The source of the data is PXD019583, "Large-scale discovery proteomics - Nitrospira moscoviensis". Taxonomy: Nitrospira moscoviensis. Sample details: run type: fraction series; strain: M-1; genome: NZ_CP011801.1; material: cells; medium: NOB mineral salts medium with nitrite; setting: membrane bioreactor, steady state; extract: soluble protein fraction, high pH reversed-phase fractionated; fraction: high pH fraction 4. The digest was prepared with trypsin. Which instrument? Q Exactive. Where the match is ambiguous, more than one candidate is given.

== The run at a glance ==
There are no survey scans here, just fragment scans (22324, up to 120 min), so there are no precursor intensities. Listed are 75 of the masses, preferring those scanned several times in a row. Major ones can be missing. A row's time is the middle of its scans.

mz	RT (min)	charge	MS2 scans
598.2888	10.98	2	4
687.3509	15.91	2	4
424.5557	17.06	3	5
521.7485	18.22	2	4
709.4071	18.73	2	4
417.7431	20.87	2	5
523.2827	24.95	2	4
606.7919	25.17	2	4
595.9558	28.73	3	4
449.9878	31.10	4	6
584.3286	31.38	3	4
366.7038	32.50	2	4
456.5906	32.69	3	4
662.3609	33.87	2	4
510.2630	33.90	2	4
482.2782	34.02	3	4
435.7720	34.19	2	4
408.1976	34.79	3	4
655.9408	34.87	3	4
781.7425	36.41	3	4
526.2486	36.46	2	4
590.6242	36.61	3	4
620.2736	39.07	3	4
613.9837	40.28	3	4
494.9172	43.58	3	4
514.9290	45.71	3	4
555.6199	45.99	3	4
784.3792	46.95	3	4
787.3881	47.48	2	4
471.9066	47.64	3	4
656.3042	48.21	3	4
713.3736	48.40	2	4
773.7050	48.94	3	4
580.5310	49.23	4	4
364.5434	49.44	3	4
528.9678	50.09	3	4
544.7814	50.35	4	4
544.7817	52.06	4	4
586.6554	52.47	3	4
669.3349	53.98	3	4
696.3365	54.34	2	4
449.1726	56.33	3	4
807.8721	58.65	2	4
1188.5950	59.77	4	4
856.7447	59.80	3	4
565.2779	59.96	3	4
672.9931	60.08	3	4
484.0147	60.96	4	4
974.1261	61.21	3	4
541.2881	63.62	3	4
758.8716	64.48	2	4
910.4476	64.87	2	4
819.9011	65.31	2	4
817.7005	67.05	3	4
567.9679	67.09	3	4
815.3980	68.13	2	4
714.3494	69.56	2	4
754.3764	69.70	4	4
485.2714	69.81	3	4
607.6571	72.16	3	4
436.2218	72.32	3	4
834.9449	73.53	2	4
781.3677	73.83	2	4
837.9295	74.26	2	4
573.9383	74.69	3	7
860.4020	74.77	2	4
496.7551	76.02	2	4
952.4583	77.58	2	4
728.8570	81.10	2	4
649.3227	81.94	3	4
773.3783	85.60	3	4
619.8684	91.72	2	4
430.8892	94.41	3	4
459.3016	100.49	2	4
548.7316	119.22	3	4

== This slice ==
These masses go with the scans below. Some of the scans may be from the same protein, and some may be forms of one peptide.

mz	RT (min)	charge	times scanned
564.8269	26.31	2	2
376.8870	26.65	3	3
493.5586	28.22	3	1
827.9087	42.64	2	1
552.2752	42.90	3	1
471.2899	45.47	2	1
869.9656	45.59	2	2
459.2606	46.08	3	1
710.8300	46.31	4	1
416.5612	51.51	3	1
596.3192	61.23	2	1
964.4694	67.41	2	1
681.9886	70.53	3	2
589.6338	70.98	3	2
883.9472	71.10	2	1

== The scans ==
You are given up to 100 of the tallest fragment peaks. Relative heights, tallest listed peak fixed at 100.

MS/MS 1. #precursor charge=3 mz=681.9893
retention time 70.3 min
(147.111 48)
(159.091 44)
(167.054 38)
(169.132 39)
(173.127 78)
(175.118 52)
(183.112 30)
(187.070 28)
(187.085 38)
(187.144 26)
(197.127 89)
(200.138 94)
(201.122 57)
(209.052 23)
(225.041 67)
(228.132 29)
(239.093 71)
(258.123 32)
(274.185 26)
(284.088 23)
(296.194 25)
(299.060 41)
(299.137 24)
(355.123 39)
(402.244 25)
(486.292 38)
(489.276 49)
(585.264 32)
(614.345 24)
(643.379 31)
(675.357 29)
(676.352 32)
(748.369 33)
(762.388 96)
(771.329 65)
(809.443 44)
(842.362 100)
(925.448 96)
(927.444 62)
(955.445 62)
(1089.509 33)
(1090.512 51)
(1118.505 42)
Interpreted peaks:
mz,ion
175.118,y1 +R
274.185,y2 +V
402.244,y3 +Q
489.276,y4 +S
675.357,y5 +W
762.388,y6 +S
925.448,y7 +Y
585.264,b5
771.329,b7 +GE
842.362,b8 +A
955.445,b9 +L
1118.505,b10 +Y
927.444,a9
1090.512,a10
159.091,W immonium
Interpretation: SRDPEGEALYYSWSQVR with an M+1 precursor (firm)

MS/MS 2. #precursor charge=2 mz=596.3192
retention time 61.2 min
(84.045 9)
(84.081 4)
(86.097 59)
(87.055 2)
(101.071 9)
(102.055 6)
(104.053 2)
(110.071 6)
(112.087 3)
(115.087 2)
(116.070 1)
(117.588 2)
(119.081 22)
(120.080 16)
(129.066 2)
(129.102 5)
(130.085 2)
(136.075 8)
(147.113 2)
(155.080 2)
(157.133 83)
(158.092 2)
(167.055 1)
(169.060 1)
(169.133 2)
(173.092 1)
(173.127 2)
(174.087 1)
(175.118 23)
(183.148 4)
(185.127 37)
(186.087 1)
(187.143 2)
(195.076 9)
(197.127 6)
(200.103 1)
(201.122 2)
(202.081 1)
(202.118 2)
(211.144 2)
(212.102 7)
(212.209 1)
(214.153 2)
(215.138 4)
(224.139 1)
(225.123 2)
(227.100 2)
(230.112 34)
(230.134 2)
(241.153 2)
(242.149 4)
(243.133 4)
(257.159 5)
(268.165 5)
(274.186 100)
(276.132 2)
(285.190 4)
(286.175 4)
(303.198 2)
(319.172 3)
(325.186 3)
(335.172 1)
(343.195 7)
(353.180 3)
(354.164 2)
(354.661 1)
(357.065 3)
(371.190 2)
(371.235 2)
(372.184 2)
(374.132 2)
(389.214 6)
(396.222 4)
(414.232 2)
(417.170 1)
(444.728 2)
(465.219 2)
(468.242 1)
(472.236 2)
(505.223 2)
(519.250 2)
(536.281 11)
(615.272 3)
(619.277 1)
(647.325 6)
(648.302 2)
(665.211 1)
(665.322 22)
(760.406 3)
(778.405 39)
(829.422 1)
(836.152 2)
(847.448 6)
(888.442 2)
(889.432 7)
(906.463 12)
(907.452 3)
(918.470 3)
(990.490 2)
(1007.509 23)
Interpreted peaks:
mz,ion
175.118,y1 +R
274.186,y2 +V
389.214,y3 +D
536.281,y4 +F
665.322,y5 +E
778.405,y6 +L
906.463,y7 +Q
1007.509,y8 +T
185.127,b2 +AI
286.175,b3 +T
414.232,b4 +Q
158.092,y1-NH3
257.159,y2-NH3
372.184,y3-NH3
519.250,y4-NH3
889.432,y7-NH3
444.728,y7-H2O++
990.490,y8-NH3
268.165,b3-H2O
396.222,b4-H2O
157.133,a2
187.143,int(IT-CO)
197.127,int(IT-H2O)
202.118,int(TQ-CO)
212.102,int(TQ-H2O)
214.153,int(QL-CO)
215.138,int(IT)
225.123,int(LE-H2O)
230.112,int(TQ)
242.149,int(QL)
243.133,int(LE)
325.186,int(ITQ-H2O)
343.195,int(ITQ)
353.180,int(QLE-H2O)
371.190,int(QLE)
472.236,int(TQLE)
505.223,int(LEFD)
84.045,E-H2O immonium
86.097,L/I immonium
101.071,Q immonium
102.055,E immonium
112.087,R-NH3 immonium
120.080,F immonium
Interpretation: AITQLEFDVR (firm)

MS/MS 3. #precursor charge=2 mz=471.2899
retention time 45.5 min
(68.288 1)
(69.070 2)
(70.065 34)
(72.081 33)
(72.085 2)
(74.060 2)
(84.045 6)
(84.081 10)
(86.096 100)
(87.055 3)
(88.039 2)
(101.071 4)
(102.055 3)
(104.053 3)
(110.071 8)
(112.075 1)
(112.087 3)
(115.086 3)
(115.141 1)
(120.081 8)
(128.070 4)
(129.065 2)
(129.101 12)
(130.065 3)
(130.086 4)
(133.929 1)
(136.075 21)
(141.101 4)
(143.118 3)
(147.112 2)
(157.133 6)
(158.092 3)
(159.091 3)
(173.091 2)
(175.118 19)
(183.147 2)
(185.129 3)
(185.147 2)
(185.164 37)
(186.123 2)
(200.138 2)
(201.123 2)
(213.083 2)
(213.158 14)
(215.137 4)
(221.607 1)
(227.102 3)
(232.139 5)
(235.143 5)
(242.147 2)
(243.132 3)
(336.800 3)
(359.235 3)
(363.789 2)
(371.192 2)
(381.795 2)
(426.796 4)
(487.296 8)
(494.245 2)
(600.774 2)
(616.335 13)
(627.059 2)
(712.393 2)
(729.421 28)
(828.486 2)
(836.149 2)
Interpreted peaks:
mz,ion
175.118,y1 +R
359.235,y3 +AL
487.296,y4 +Q
616.335,y5 +E
729.421,y6 +L
828.486,y7 +V
213.158,b2 +LV
158.092,y1-NH3
712.393,y6-NH3
185.164,a2
157.133,int(AL-CO)
185.129,int(AL)
215.137,int(LE-CO)
243.132,int(LE)
371.192,int(LEQ)
72.081,V immonium
84.045,E-H2O immonium
86.096,L/I immonium
101.071,Q immonium
102.055,E immonium
112.087,R-NH3 immonium
Interpretation: LVLEQALR (firm)

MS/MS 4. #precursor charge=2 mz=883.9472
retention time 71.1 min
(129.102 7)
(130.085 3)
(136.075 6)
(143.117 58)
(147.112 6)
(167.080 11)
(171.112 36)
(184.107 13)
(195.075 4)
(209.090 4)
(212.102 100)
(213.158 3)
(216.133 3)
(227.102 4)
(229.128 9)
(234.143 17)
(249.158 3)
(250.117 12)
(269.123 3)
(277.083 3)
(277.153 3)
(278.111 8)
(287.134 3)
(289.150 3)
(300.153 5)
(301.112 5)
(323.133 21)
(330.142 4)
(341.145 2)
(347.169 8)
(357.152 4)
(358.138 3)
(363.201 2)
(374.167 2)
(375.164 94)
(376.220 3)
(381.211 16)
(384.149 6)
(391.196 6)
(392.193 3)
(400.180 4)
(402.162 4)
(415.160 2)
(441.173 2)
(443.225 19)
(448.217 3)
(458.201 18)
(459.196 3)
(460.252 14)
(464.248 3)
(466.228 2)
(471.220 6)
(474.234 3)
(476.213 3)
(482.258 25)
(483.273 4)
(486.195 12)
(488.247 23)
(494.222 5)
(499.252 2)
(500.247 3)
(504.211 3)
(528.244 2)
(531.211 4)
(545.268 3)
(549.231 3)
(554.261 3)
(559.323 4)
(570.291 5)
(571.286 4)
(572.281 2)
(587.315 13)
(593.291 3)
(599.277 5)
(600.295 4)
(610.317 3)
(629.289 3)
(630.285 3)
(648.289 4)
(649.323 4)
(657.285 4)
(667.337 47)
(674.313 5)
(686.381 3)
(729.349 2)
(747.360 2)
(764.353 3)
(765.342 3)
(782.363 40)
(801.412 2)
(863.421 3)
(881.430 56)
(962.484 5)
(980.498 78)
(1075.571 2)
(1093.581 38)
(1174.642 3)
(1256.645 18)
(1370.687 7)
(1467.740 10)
Interpreted peaks:
mz,ion
147.112,y1 +K
234.143,y2 +S
381.211,y3 +F
482.258,y4 +T
610.317,y5 +Q
667.337,y6 +G
782.363,y7 +D
881.430,y8 +V
980.498,y9 +V
1093.581,y10 +I
1256.645,y11 +Y
1370.687,y12 +N
1467.740,y13 +P
171.112,b2 +GL
300.153,b3 +E
674.313,b6 +PNY
129.102,y1-H2O
130.085,y1-NH3
216.133,y2-H2O
363.201,y3-H2O
464.248,y4-H2O
593.291,y5-NH3
649.323,y6-H2O
764.353,y7-H2O
765.342,y7-NH3
863.421,y8-H2O
962.484,y9-H2O
1075.571,y10-H2O
494.222,b5-NH3
657.285,b6-NH3
143.117,a2
184.107,int(PN-CO)
209.090,int(EP-H2O)
212.102,int(PN)
213.158,int(IV)
227.102,int(EP)
249.158,int(YI-CO)
250.117,int(NY-CO)
269.123,int(GQT-H2O)
277.153,int(YI)
278.111,int(NY)
287.134,int(GQT)
301.112,int(DGQ)
323.133,int(EPN-H2O)
341.145,int(EPN)
375.164,int(PNY)
376.220,int(YIV)
391.196,int(NYI)
400.180,int(VDGQ)
402.162,int(DGQT)
488.247,int(PNYI)
587.315,int(PNYIV)
686.381,int(PNYIVV)
136.075,Y immonium
Interpretation: GLEPNYIVVDGQTFSK (firm)

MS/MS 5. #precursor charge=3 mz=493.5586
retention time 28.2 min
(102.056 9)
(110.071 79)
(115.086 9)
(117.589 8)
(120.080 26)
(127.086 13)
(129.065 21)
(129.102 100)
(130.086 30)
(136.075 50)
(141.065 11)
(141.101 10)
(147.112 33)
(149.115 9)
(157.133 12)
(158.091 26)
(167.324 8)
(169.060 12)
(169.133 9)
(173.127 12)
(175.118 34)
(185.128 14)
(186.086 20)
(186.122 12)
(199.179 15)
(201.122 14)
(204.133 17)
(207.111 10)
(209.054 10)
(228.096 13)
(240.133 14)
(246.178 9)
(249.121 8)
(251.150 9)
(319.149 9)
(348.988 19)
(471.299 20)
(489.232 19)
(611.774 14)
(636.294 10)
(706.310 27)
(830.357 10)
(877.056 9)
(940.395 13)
Interpreted peaks:
mz,ion
147.112,y1 +K
204.133,y2 +G
636.294,y6
611.774,y12++
129.065,b2 +AG
706.310,b8
129.102,y1-H2O
130.086,y1-NH3
186.122,y2-H2O
110.071,H immonium
120.080,F immonium
Interpretation: AGQSSAFGHVDSMGK (firm)

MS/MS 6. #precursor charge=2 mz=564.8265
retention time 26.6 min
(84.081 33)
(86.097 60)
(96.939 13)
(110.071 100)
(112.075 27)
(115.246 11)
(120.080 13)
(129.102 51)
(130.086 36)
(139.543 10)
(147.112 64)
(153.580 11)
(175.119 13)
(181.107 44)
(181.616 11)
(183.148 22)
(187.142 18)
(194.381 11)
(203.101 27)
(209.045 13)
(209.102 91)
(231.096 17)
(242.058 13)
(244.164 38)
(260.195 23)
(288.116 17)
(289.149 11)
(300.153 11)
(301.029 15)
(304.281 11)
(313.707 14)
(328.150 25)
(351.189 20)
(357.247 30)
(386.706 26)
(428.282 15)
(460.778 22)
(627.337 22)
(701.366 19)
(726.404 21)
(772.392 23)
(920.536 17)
Interpreted peaks:
mz,ion
147.112,y1 +K
260.195,y2 +L
357.247,y3 +P
428.282,y4 +A
460.778,y8++
209.102,b2 +HA
701.366,b6
351.189,b6++
386.706,b7++ +A
129.102,y1-H2O
130.086,y1-NH3
328.150,b3-H2O
181.107,a2
84.081,K-NH3 immonium
86.097,L/I immonium
110.071,H immonium
Interpretation: HAHELLAPLK (firm)

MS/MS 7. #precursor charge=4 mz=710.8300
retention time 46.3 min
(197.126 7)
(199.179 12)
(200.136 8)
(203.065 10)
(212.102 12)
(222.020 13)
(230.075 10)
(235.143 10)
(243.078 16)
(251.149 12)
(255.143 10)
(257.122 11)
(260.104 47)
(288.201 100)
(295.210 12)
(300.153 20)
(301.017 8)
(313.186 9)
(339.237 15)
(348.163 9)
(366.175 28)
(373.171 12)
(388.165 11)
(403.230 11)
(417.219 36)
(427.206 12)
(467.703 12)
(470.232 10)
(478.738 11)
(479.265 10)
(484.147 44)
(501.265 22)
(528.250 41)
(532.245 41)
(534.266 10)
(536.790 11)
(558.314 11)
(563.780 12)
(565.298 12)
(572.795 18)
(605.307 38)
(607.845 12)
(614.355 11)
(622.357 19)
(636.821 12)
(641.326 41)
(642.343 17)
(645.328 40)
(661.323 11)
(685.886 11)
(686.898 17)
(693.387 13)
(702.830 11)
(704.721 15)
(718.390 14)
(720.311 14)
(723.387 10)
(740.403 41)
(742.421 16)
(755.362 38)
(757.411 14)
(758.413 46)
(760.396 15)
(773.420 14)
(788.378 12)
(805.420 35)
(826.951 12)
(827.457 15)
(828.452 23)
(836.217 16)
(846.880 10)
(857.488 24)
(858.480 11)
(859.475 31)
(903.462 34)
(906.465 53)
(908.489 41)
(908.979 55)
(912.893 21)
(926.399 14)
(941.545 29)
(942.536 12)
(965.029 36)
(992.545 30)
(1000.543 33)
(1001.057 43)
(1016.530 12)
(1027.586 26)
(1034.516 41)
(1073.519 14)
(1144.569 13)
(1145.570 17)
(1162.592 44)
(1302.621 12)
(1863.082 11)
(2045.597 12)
Interpreted peaks:
mz,ion
427.206,y3 +HDR
528.250,y4 +T
641.326,y5 +I
740.403,y6 +V
903.462,y7 +Y
1302.621,y11
203.065,b2 +SD
926.399,b9
720.311,b15++
912.893,b19++
723.387,y6-NH3
846.880,b18-H2O++
Interpretation: SDAESKGNHVGDGQGVGDNIYVITHDR (good)
Apparently also in the isolation window: MQQQTSIAMDIR, 2+, precursor 711.34. Ions: b2 260.104, y2 288.201, b3 388.165, y3 403.230, y4 534.266, y5 605.307, y6 718.390, y7 805.420, y8 906.465, y10 1162.592

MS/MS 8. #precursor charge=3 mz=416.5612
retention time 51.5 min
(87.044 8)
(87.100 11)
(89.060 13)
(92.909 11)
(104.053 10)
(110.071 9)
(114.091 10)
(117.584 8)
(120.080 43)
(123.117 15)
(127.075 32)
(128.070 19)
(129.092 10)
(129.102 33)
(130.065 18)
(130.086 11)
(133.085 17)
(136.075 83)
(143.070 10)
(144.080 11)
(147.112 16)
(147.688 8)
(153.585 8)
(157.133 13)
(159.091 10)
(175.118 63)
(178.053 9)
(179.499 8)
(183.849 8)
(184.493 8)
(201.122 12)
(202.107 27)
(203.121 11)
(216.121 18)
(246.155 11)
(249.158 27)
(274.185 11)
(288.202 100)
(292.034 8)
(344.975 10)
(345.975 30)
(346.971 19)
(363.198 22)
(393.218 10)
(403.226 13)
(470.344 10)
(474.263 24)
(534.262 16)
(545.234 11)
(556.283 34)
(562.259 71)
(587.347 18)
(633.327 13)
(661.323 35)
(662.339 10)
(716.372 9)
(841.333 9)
Interpreted peaks:
mz,ion
175.118,y1 +R
288.202,y2 +I
403.226,y3 +D
474.263,y4 +A
587.347,y5 +I
562.259,b4
661.323,b5 +V
144.080,b2-NH3++
545.234,b4-NH3
534.262,a4
633.327,a5
120.080,F immonium
Interpretation: RFEEVIADIR (firm)

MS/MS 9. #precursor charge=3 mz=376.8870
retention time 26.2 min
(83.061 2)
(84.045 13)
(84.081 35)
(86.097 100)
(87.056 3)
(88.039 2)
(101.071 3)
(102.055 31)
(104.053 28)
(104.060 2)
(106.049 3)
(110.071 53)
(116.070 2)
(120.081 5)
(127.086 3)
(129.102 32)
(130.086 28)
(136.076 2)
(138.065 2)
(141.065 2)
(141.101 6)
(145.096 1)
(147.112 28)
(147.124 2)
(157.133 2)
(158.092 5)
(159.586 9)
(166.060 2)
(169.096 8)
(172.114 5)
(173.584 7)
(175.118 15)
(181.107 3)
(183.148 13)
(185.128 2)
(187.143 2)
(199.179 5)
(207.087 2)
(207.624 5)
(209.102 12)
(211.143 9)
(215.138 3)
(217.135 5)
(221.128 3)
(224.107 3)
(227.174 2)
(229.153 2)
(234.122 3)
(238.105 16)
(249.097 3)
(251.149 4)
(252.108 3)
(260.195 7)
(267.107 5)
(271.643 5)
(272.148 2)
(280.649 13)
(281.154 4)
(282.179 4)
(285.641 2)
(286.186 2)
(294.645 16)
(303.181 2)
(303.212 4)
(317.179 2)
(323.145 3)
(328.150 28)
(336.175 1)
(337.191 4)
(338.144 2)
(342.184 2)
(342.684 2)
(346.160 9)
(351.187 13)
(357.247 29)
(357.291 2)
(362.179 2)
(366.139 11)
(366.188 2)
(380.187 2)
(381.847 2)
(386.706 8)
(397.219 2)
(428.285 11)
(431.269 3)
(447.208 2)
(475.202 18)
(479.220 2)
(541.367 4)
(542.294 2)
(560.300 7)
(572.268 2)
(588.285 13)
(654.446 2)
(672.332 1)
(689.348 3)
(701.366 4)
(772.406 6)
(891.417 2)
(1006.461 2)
Same neutral mass as scan 6, at another charge and at about the same time. The peaks in common include scan 6's b2, b6, b6++, b7++, y1, y2, y3 and y4.
Interpreted peaks:
mz,ion
147.112,y1 +K
260.195,y2 +L
357.247,y3 +P
428.285,y4 +A
541.367,y5 +L
654.446,y6 +L
209.102,b2 +HA
346.160,b3 +H
173.584,b3++
475.202,b4 +E
238.105,b4++
588.285,b5 +L
294.645,b5++
701.366,b6 +L
351.187,b6++
772.406,b7 +A
386.706,b7++
129.102,y1-H2O
130.086,y1-NH3
328.150,b3-H2O
285.641,b5-H2O++
342.184,b6-H2O++
181.107,a2
447.208,a4
141.101,int(AP-CO)
157.133,int(LA-CO)
169.096,int(AP)
183.148,int(PL-CO)
185.128,int(LA)
199.179,int(LL-CO)
211.143,int(PL)
227.174,int(LL)
249.097,int(HE-H2O)
267.107,int(HE)
282.179,int(LAP)
338.144,int(AHE)
84.045,E-H2O immonium
84.081,K-NH3 immonium
86.097,L/I immonium
102.055,E immonium
110.071,H immonium
Interpretation: HAHELLAPLK (firm)

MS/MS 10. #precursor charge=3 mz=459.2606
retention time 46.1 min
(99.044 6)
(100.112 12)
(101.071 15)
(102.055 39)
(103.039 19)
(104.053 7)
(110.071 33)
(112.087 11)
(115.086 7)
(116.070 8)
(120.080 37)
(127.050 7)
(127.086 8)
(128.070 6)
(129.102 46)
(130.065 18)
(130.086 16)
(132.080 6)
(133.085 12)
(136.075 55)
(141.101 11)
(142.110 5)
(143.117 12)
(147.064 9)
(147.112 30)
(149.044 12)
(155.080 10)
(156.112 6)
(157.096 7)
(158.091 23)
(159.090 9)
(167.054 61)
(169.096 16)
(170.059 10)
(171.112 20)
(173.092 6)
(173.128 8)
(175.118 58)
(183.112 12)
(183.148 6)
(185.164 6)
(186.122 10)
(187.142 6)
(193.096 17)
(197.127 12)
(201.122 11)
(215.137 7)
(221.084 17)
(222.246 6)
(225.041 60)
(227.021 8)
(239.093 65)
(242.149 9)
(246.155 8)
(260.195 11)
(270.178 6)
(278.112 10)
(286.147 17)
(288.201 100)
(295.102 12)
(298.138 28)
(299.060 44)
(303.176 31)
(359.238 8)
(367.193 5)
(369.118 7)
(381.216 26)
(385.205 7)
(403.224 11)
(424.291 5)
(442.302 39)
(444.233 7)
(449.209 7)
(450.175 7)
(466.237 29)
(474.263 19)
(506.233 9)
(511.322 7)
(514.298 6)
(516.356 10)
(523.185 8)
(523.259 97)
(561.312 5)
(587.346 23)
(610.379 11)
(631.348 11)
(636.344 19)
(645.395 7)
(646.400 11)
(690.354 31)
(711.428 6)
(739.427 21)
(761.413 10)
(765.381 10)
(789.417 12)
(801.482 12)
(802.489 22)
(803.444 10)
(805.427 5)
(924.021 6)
Against scan 8, the neutral mass is about 128.10 Da heavier. Shared peaks include scan 8's y1, y2, y3, y4 and y5. Shifted by that mass: scan 8's b4 to 690.354 (b5 here), b5 to 789.417 (b6 here).
Interpreted peaks:
mz,ion
175.118,y1 +R
288.201,y2 +I
403.224,y3 +D
474.263,y4 +A
587.346,y5 +I
561.312,b4
690.354,b5 +E
789.417,b6 +V
158.091,y1-NH3
102.055,E immonium
112.087,R-NH3 immonium
120.080,F immonium
Interpretation: KRFEEVIADIR (good)
Apparently also in the isolation window: KLTVPAELGYGAR, 3+, precursor 458.93. Ions: y2 246.155, y3 303.176, b4 442.302, y4 466.237, y5 523.259, y6 636.344, b7 739.427, y7 765.381

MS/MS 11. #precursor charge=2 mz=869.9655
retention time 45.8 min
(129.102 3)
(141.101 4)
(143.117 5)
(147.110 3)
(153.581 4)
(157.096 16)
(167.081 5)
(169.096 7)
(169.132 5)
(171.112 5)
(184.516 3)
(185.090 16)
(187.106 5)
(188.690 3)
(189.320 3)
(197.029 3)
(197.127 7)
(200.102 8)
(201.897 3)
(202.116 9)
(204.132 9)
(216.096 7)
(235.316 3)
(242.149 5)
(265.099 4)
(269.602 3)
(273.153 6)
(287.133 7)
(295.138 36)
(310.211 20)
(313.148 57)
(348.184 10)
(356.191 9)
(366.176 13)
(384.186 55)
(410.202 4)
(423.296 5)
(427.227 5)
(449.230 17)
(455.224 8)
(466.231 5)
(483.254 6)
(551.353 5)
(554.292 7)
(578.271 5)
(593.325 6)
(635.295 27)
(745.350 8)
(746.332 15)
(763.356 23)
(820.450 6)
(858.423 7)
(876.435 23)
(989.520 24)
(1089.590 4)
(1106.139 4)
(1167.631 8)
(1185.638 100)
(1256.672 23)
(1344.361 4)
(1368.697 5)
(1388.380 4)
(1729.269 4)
Interpreted peaks:
mz,ion
147.110,y1 +K
204.132,y2 +G
348.184,y4 +GS
449.230,y5 +T
578.271,y6 +E
635.295,y7 +G
763.356,y8 +Q
876.435,y9 +I
989.520,y10 +L
1185.638,y12 +PV
593.325,y12++
1256.672,y13 +A
171.112,b2 +VA
483.254,b5 +PSQ
554.292,b6 +A
129.102,y1-H2O
187.106,y2-NH3
273.153,y3-H2O
745.350,y8-H2O
746.332,y8-NH3
858.423,y9-H2O
1167.631,y12-H2O
466.231,b5-NH3
143.117,a2
141.101,int(AP-CO)
157.096,int(PS-CO)
167.081,int(PS-H2O)
169.096,int(AP)
169.132,int(PV-CO)
185.090,int(PS)
197.127,int(PV)
200.102,int(QA)
216.096,int(SQ)
242.149,int(IQ)
287.133,int(SQA)
295.138,int(PSQ-H2O)
310.211,int(PVL)
313.148,int(PSQ)
384.186,int(APSQ)
423.296,int(PVLI)
551.353,int(PVLIQ)
Interpretation: VAPSQAPVLIQGETGSGK (firm)

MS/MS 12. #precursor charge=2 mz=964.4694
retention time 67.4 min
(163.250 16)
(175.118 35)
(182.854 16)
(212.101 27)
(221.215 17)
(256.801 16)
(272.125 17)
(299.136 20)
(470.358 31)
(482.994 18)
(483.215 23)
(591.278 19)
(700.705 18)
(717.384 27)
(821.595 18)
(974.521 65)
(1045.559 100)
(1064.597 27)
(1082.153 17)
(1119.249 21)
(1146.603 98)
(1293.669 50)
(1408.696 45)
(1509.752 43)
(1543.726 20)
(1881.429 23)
Interpreted peaks:
mz,ion
175.118,y1 +R
717.384,y6
974.521,y9 +GSI
1045.559,y10 +A
1146.603,y11 +T
1293.669,y12 +F
1408.696,y13 +D
1509.752,y14 +T
212.101,b3-H2O
299.136,b4-H2O
Interpretation: GTASTTDFTAGSIQETLAR with an M+1 precursor (good)

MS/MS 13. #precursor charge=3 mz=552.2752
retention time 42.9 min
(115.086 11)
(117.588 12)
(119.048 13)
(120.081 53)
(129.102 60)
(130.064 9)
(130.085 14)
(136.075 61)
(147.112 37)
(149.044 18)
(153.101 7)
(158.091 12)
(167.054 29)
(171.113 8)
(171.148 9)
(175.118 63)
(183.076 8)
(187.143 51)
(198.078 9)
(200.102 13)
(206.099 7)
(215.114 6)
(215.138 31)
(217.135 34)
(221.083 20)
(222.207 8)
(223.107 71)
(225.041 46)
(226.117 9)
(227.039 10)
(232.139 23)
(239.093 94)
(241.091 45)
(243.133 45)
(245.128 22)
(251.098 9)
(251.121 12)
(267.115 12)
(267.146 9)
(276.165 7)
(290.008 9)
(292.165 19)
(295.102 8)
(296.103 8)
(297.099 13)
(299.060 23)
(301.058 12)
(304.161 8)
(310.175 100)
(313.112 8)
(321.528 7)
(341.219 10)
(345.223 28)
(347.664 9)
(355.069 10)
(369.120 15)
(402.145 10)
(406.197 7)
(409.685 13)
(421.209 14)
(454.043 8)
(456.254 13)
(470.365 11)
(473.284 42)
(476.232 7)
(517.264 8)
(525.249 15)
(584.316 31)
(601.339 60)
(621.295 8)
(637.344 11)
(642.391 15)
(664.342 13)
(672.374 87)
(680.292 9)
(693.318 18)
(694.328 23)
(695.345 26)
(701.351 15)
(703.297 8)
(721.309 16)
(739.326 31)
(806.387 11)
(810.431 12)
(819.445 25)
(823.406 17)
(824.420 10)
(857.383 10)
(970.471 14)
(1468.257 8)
Interpreted peaks:
mz,ion
175.118,y1 +R
232.139,y2 +G
345.223,y3 +L
473.284,y4 +Q
601.339,y5 +Q
672.374,y6 +A
819.445,y7 +F
251.098,b2 +SY
739.326,b7
158.091,y1-NH3
215.114,y2-NH3
456.254,y4-NH3
584.316,y5-NH3
721.309,b7-H2O
409.685,b8-H2O++
223.107,a2
120.081,F immonium
136.075,Y immonium
Interpretation: SYDKGTSPFAQQLGR (firm)

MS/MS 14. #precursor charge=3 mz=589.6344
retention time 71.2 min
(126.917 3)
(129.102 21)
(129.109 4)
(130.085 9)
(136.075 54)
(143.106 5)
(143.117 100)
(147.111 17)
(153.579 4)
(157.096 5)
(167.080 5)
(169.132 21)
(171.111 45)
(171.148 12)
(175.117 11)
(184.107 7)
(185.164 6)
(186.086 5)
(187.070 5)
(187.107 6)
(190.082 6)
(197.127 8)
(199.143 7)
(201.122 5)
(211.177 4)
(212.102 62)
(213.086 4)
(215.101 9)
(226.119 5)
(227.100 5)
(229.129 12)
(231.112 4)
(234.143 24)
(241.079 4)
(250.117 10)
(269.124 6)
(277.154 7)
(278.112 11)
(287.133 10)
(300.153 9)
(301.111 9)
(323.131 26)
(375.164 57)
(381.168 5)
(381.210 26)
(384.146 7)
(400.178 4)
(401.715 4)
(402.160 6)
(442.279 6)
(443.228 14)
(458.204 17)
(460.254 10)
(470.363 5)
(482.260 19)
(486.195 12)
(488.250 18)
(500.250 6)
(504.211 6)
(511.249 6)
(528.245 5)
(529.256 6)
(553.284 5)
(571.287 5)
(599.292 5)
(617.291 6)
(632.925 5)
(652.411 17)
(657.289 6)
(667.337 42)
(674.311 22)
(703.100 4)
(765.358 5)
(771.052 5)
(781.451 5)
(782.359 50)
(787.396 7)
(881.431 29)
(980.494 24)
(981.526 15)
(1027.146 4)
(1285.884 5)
The same neutral mass as scan 4, in a different charge state and at about the same time. Shared peaks include scan 4's y1, y2, y3, y4, y6, y7, y8 and y9.
Interpreted peaks:
mz,ion
147.111,y1 +K
234.143,y2 +S
381.210,y3 +F
482.260,y4 +T
667.337,y6 +GQ
782.359,y7 +D
881.431,y8 +V
980.494,y9 +V
171.111,b2 +GL
300.153,b3 +E
511.249,b5 +PN
674.311,b6 +Y
787.396,b7 +I
129.102,y1-H2O
130.085,y1-NH3
657.289,b6-NH3
143.117,a2
171.148,int(VV-CO)
184.107,int(PN-CO)
186.086,int(GQ)
187.107,int(VD-CO)
199.143,int(VV)
212.102,int(PN)
215.101,int(VD)
227.100,int(EP)
250.117,int(NY-CO)
269.124,int(GQT-H2O)
277.154,int(YI)
278.112,int(NY)
287.133,int(GQT)
301.111,int(DGQ)
375.164,int(PNY)
400.178,int(VDGQ)
402.160,int(DGQT)
488.250,int(PNYI)
136.075,Y immonium
Interpretation: GLEPNYIVVDGQTFSK (firm)

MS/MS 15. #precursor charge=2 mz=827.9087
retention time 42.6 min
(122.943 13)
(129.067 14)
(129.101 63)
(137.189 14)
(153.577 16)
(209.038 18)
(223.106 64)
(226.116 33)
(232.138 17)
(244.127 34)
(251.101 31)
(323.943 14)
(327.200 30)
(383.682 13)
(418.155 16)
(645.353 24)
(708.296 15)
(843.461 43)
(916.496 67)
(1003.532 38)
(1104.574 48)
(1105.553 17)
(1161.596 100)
Interpreted peaks:
mz,ion
232.138,y2 +GR
916.496,y8
1003.532,y9 +S
1104.574,y10 +T
1161.596,y11 +G
645.353,y12++ +K
251.101,b2 +SY
223.106,a2
244.127,int(DK)
Interpretation: SYDKGTSPFAQQLGR (firm)

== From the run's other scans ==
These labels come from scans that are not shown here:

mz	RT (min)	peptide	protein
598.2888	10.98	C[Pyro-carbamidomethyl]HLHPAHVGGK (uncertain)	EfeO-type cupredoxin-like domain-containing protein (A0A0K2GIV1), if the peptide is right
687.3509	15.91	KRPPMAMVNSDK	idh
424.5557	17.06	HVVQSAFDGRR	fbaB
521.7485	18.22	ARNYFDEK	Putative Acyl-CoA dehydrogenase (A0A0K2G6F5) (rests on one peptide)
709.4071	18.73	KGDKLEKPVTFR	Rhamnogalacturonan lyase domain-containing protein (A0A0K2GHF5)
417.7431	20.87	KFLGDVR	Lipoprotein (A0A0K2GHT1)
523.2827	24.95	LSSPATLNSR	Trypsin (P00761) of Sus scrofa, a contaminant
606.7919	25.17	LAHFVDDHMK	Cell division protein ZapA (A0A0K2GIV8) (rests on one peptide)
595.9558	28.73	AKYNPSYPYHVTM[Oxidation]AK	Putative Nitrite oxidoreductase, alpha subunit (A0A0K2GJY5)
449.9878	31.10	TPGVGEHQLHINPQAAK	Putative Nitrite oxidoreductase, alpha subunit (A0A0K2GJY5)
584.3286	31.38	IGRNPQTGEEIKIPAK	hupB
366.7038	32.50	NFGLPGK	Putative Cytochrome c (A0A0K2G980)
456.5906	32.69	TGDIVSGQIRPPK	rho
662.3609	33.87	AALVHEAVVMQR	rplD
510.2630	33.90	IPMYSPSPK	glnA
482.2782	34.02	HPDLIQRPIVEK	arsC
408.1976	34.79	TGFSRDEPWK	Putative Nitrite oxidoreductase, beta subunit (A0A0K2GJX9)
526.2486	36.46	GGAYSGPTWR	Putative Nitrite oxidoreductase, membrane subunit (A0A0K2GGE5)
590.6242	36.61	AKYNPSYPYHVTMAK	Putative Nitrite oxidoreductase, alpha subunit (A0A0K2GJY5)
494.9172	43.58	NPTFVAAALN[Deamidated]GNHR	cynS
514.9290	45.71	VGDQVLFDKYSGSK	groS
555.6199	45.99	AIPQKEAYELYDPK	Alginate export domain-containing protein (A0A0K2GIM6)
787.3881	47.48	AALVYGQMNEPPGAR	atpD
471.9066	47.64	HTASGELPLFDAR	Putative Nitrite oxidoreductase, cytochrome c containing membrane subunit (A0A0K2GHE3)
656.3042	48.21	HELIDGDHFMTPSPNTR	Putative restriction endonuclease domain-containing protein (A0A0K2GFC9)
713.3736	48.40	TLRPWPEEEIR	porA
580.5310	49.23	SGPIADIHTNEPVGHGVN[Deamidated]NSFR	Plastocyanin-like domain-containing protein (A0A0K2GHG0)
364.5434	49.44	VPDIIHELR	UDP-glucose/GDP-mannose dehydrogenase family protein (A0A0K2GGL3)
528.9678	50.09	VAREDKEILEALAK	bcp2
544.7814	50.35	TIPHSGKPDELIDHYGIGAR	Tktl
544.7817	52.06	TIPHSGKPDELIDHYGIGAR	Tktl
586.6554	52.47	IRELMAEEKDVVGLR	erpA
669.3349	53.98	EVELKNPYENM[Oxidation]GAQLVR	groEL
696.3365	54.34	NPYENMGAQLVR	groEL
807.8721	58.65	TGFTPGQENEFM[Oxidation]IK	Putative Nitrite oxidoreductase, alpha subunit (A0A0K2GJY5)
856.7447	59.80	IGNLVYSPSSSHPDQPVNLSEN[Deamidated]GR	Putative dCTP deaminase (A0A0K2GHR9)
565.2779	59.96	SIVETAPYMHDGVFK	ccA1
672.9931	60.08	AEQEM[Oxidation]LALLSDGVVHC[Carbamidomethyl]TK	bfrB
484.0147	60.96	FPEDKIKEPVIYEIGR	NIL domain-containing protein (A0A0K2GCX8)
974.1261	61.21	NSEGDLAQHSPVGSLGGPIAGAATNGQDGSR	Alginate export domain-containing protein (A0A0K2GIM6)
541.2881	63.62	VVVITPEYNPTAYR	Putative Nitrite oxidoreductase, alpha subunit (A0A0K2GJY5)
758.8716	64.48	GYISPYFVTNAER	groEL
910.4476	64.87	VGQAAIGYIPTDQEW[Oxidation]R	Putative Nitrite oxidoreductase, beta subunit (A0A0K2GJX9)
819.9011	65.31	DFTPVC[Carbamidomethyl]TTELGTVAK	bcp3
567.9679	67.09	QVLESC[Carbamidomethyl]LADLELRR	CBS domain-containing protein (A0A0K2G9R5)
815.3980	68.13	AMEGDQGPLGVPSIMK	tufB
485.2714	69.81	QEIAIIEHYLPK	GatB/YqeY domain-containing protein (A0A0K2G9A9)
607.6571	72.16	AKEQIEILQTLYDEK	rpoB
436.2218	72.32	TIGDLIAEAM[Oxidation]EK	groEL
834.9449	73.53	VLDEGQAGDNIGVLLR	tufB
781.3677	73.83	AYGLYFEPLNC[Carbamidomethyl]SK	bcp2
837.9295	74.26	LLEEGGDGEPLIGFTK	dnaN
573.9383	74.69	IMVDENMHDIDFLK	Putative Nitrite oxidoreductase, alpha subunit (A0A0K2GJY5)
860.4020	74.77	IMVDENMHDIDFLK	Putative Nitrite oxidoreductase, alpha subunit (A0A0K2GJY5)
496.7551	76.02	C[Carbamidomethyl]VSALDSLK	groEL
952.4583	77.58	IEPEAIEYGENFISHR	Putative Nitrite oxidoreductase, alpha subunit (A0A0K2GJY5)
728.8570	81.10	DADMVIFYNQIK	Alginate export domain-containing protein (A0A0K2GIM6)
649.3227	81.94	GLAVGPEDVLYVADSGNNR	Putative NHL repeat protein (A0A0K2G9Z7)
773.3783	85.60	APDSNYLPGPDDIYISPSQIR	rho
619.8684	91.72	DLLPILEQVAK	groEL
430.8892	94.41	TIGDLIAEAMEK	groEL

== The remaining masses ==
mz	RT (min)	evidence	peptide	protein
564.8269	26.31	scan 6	HAHELLAPLK	peptidylprolyl isomerase (A0A0K2GJH1)
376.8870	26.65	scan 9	HAHELLAPLK	peptidylprolyl isomerase (A0A0K2GJH1)
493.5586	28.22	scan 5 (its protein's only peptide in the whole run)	AGQSSAFGHVDSMGK	PKD/Chitinase domain-containing protein (A0A0K2GGH1) (rests on one peptide)
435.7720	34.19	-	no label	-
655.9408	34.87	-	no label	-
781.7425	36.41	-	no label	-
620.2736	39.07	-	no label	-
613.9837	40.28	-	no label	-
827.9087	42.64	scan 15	SYDKGTSPFAQQLGR	Putative Peptidase U62, TldE-like (A0A0K2GJR6)
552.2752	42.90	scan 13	SYDKGTSPFAQQLGR	Putative Peptidase U62, TldE-like (A0A0K2GJR6)
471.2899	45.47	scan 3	LVLEQALR	zraR
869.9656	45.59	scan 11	VAPSQAPVLIQGETGSGK	zraR
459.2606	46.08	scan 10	KRFEEVIADIR	peptidylprolyl isomerase (A0A0K2GJH1)
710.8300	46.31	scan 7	SDAESKGNHVGDGQGVGDNIYVITHDR	yfhL
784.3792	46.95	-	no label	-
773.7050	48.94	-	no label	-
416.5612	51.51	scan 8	RFEEVIADIR	peptidylprolyl isomerase (A0A0K2GJH1)
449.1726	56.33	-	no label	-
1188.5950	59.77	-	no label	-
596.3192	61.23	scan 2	AITQLEFDVR	peptidylprolyl isomerase (A0A0K2GJH1)
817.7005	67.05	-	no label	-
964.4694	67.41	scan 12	GTASTTDFTAGSIQETLAR with an M+1 precursor	Putative Peptidase U62, TldE-like (A0A0K2GJR6)
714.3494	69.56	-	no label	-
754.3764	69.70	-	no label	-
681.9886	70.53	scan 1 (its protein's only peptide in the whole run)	SRDPEGEALYYSWSQVR with an M+1 precursor	PKD/Chitinase domain-containing protein (A0A0K2GGH1) (rests on one peptide)
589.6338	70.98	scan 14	GLEPNYIVVDGQTFSK	Uncharacterized protein (A0A0K2GGP3)
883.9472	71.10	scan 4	GLEPNYIVVDGQTFSK	Uncharacterized protein (A0A0K2GGP3)
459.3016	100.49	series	probably a PEG-type polymer or detergent, one of a series 44.026 Da apart in neutral mass	-
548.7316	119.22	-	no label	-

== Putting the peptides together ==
- Scans 1 and 5: 2 peptides of PKD/Chitinase domain-containing protein (NITMOv2_3663, A0A0K2GGH1). These scans cover residues 188-202 and 303-319 of its 371 residues.
- Scans 2, 6, 8, 9 and 10: 4 peptides of peptidylprolyl isomerase (NITMOv2_4628, A0A0K2GJH1). These scans cover residues 43-52, 137-146 and 261-271 of its 292 residues.
- Scans 3 and 11: 2 peptides of Transcriptional regulatory protein ZraR (zraR, A0A0K2GBJ1). These scans cover residues 14-21 and 158-175 of its 445 residues.
- Scans 12, 13 and 15: 2 peptides of Putative Peptidase U62, TldE-like (NITMOv2_4830, A0A0K2GJR6). These scans cover residues 76-94 and 257-271 of its 448 residues.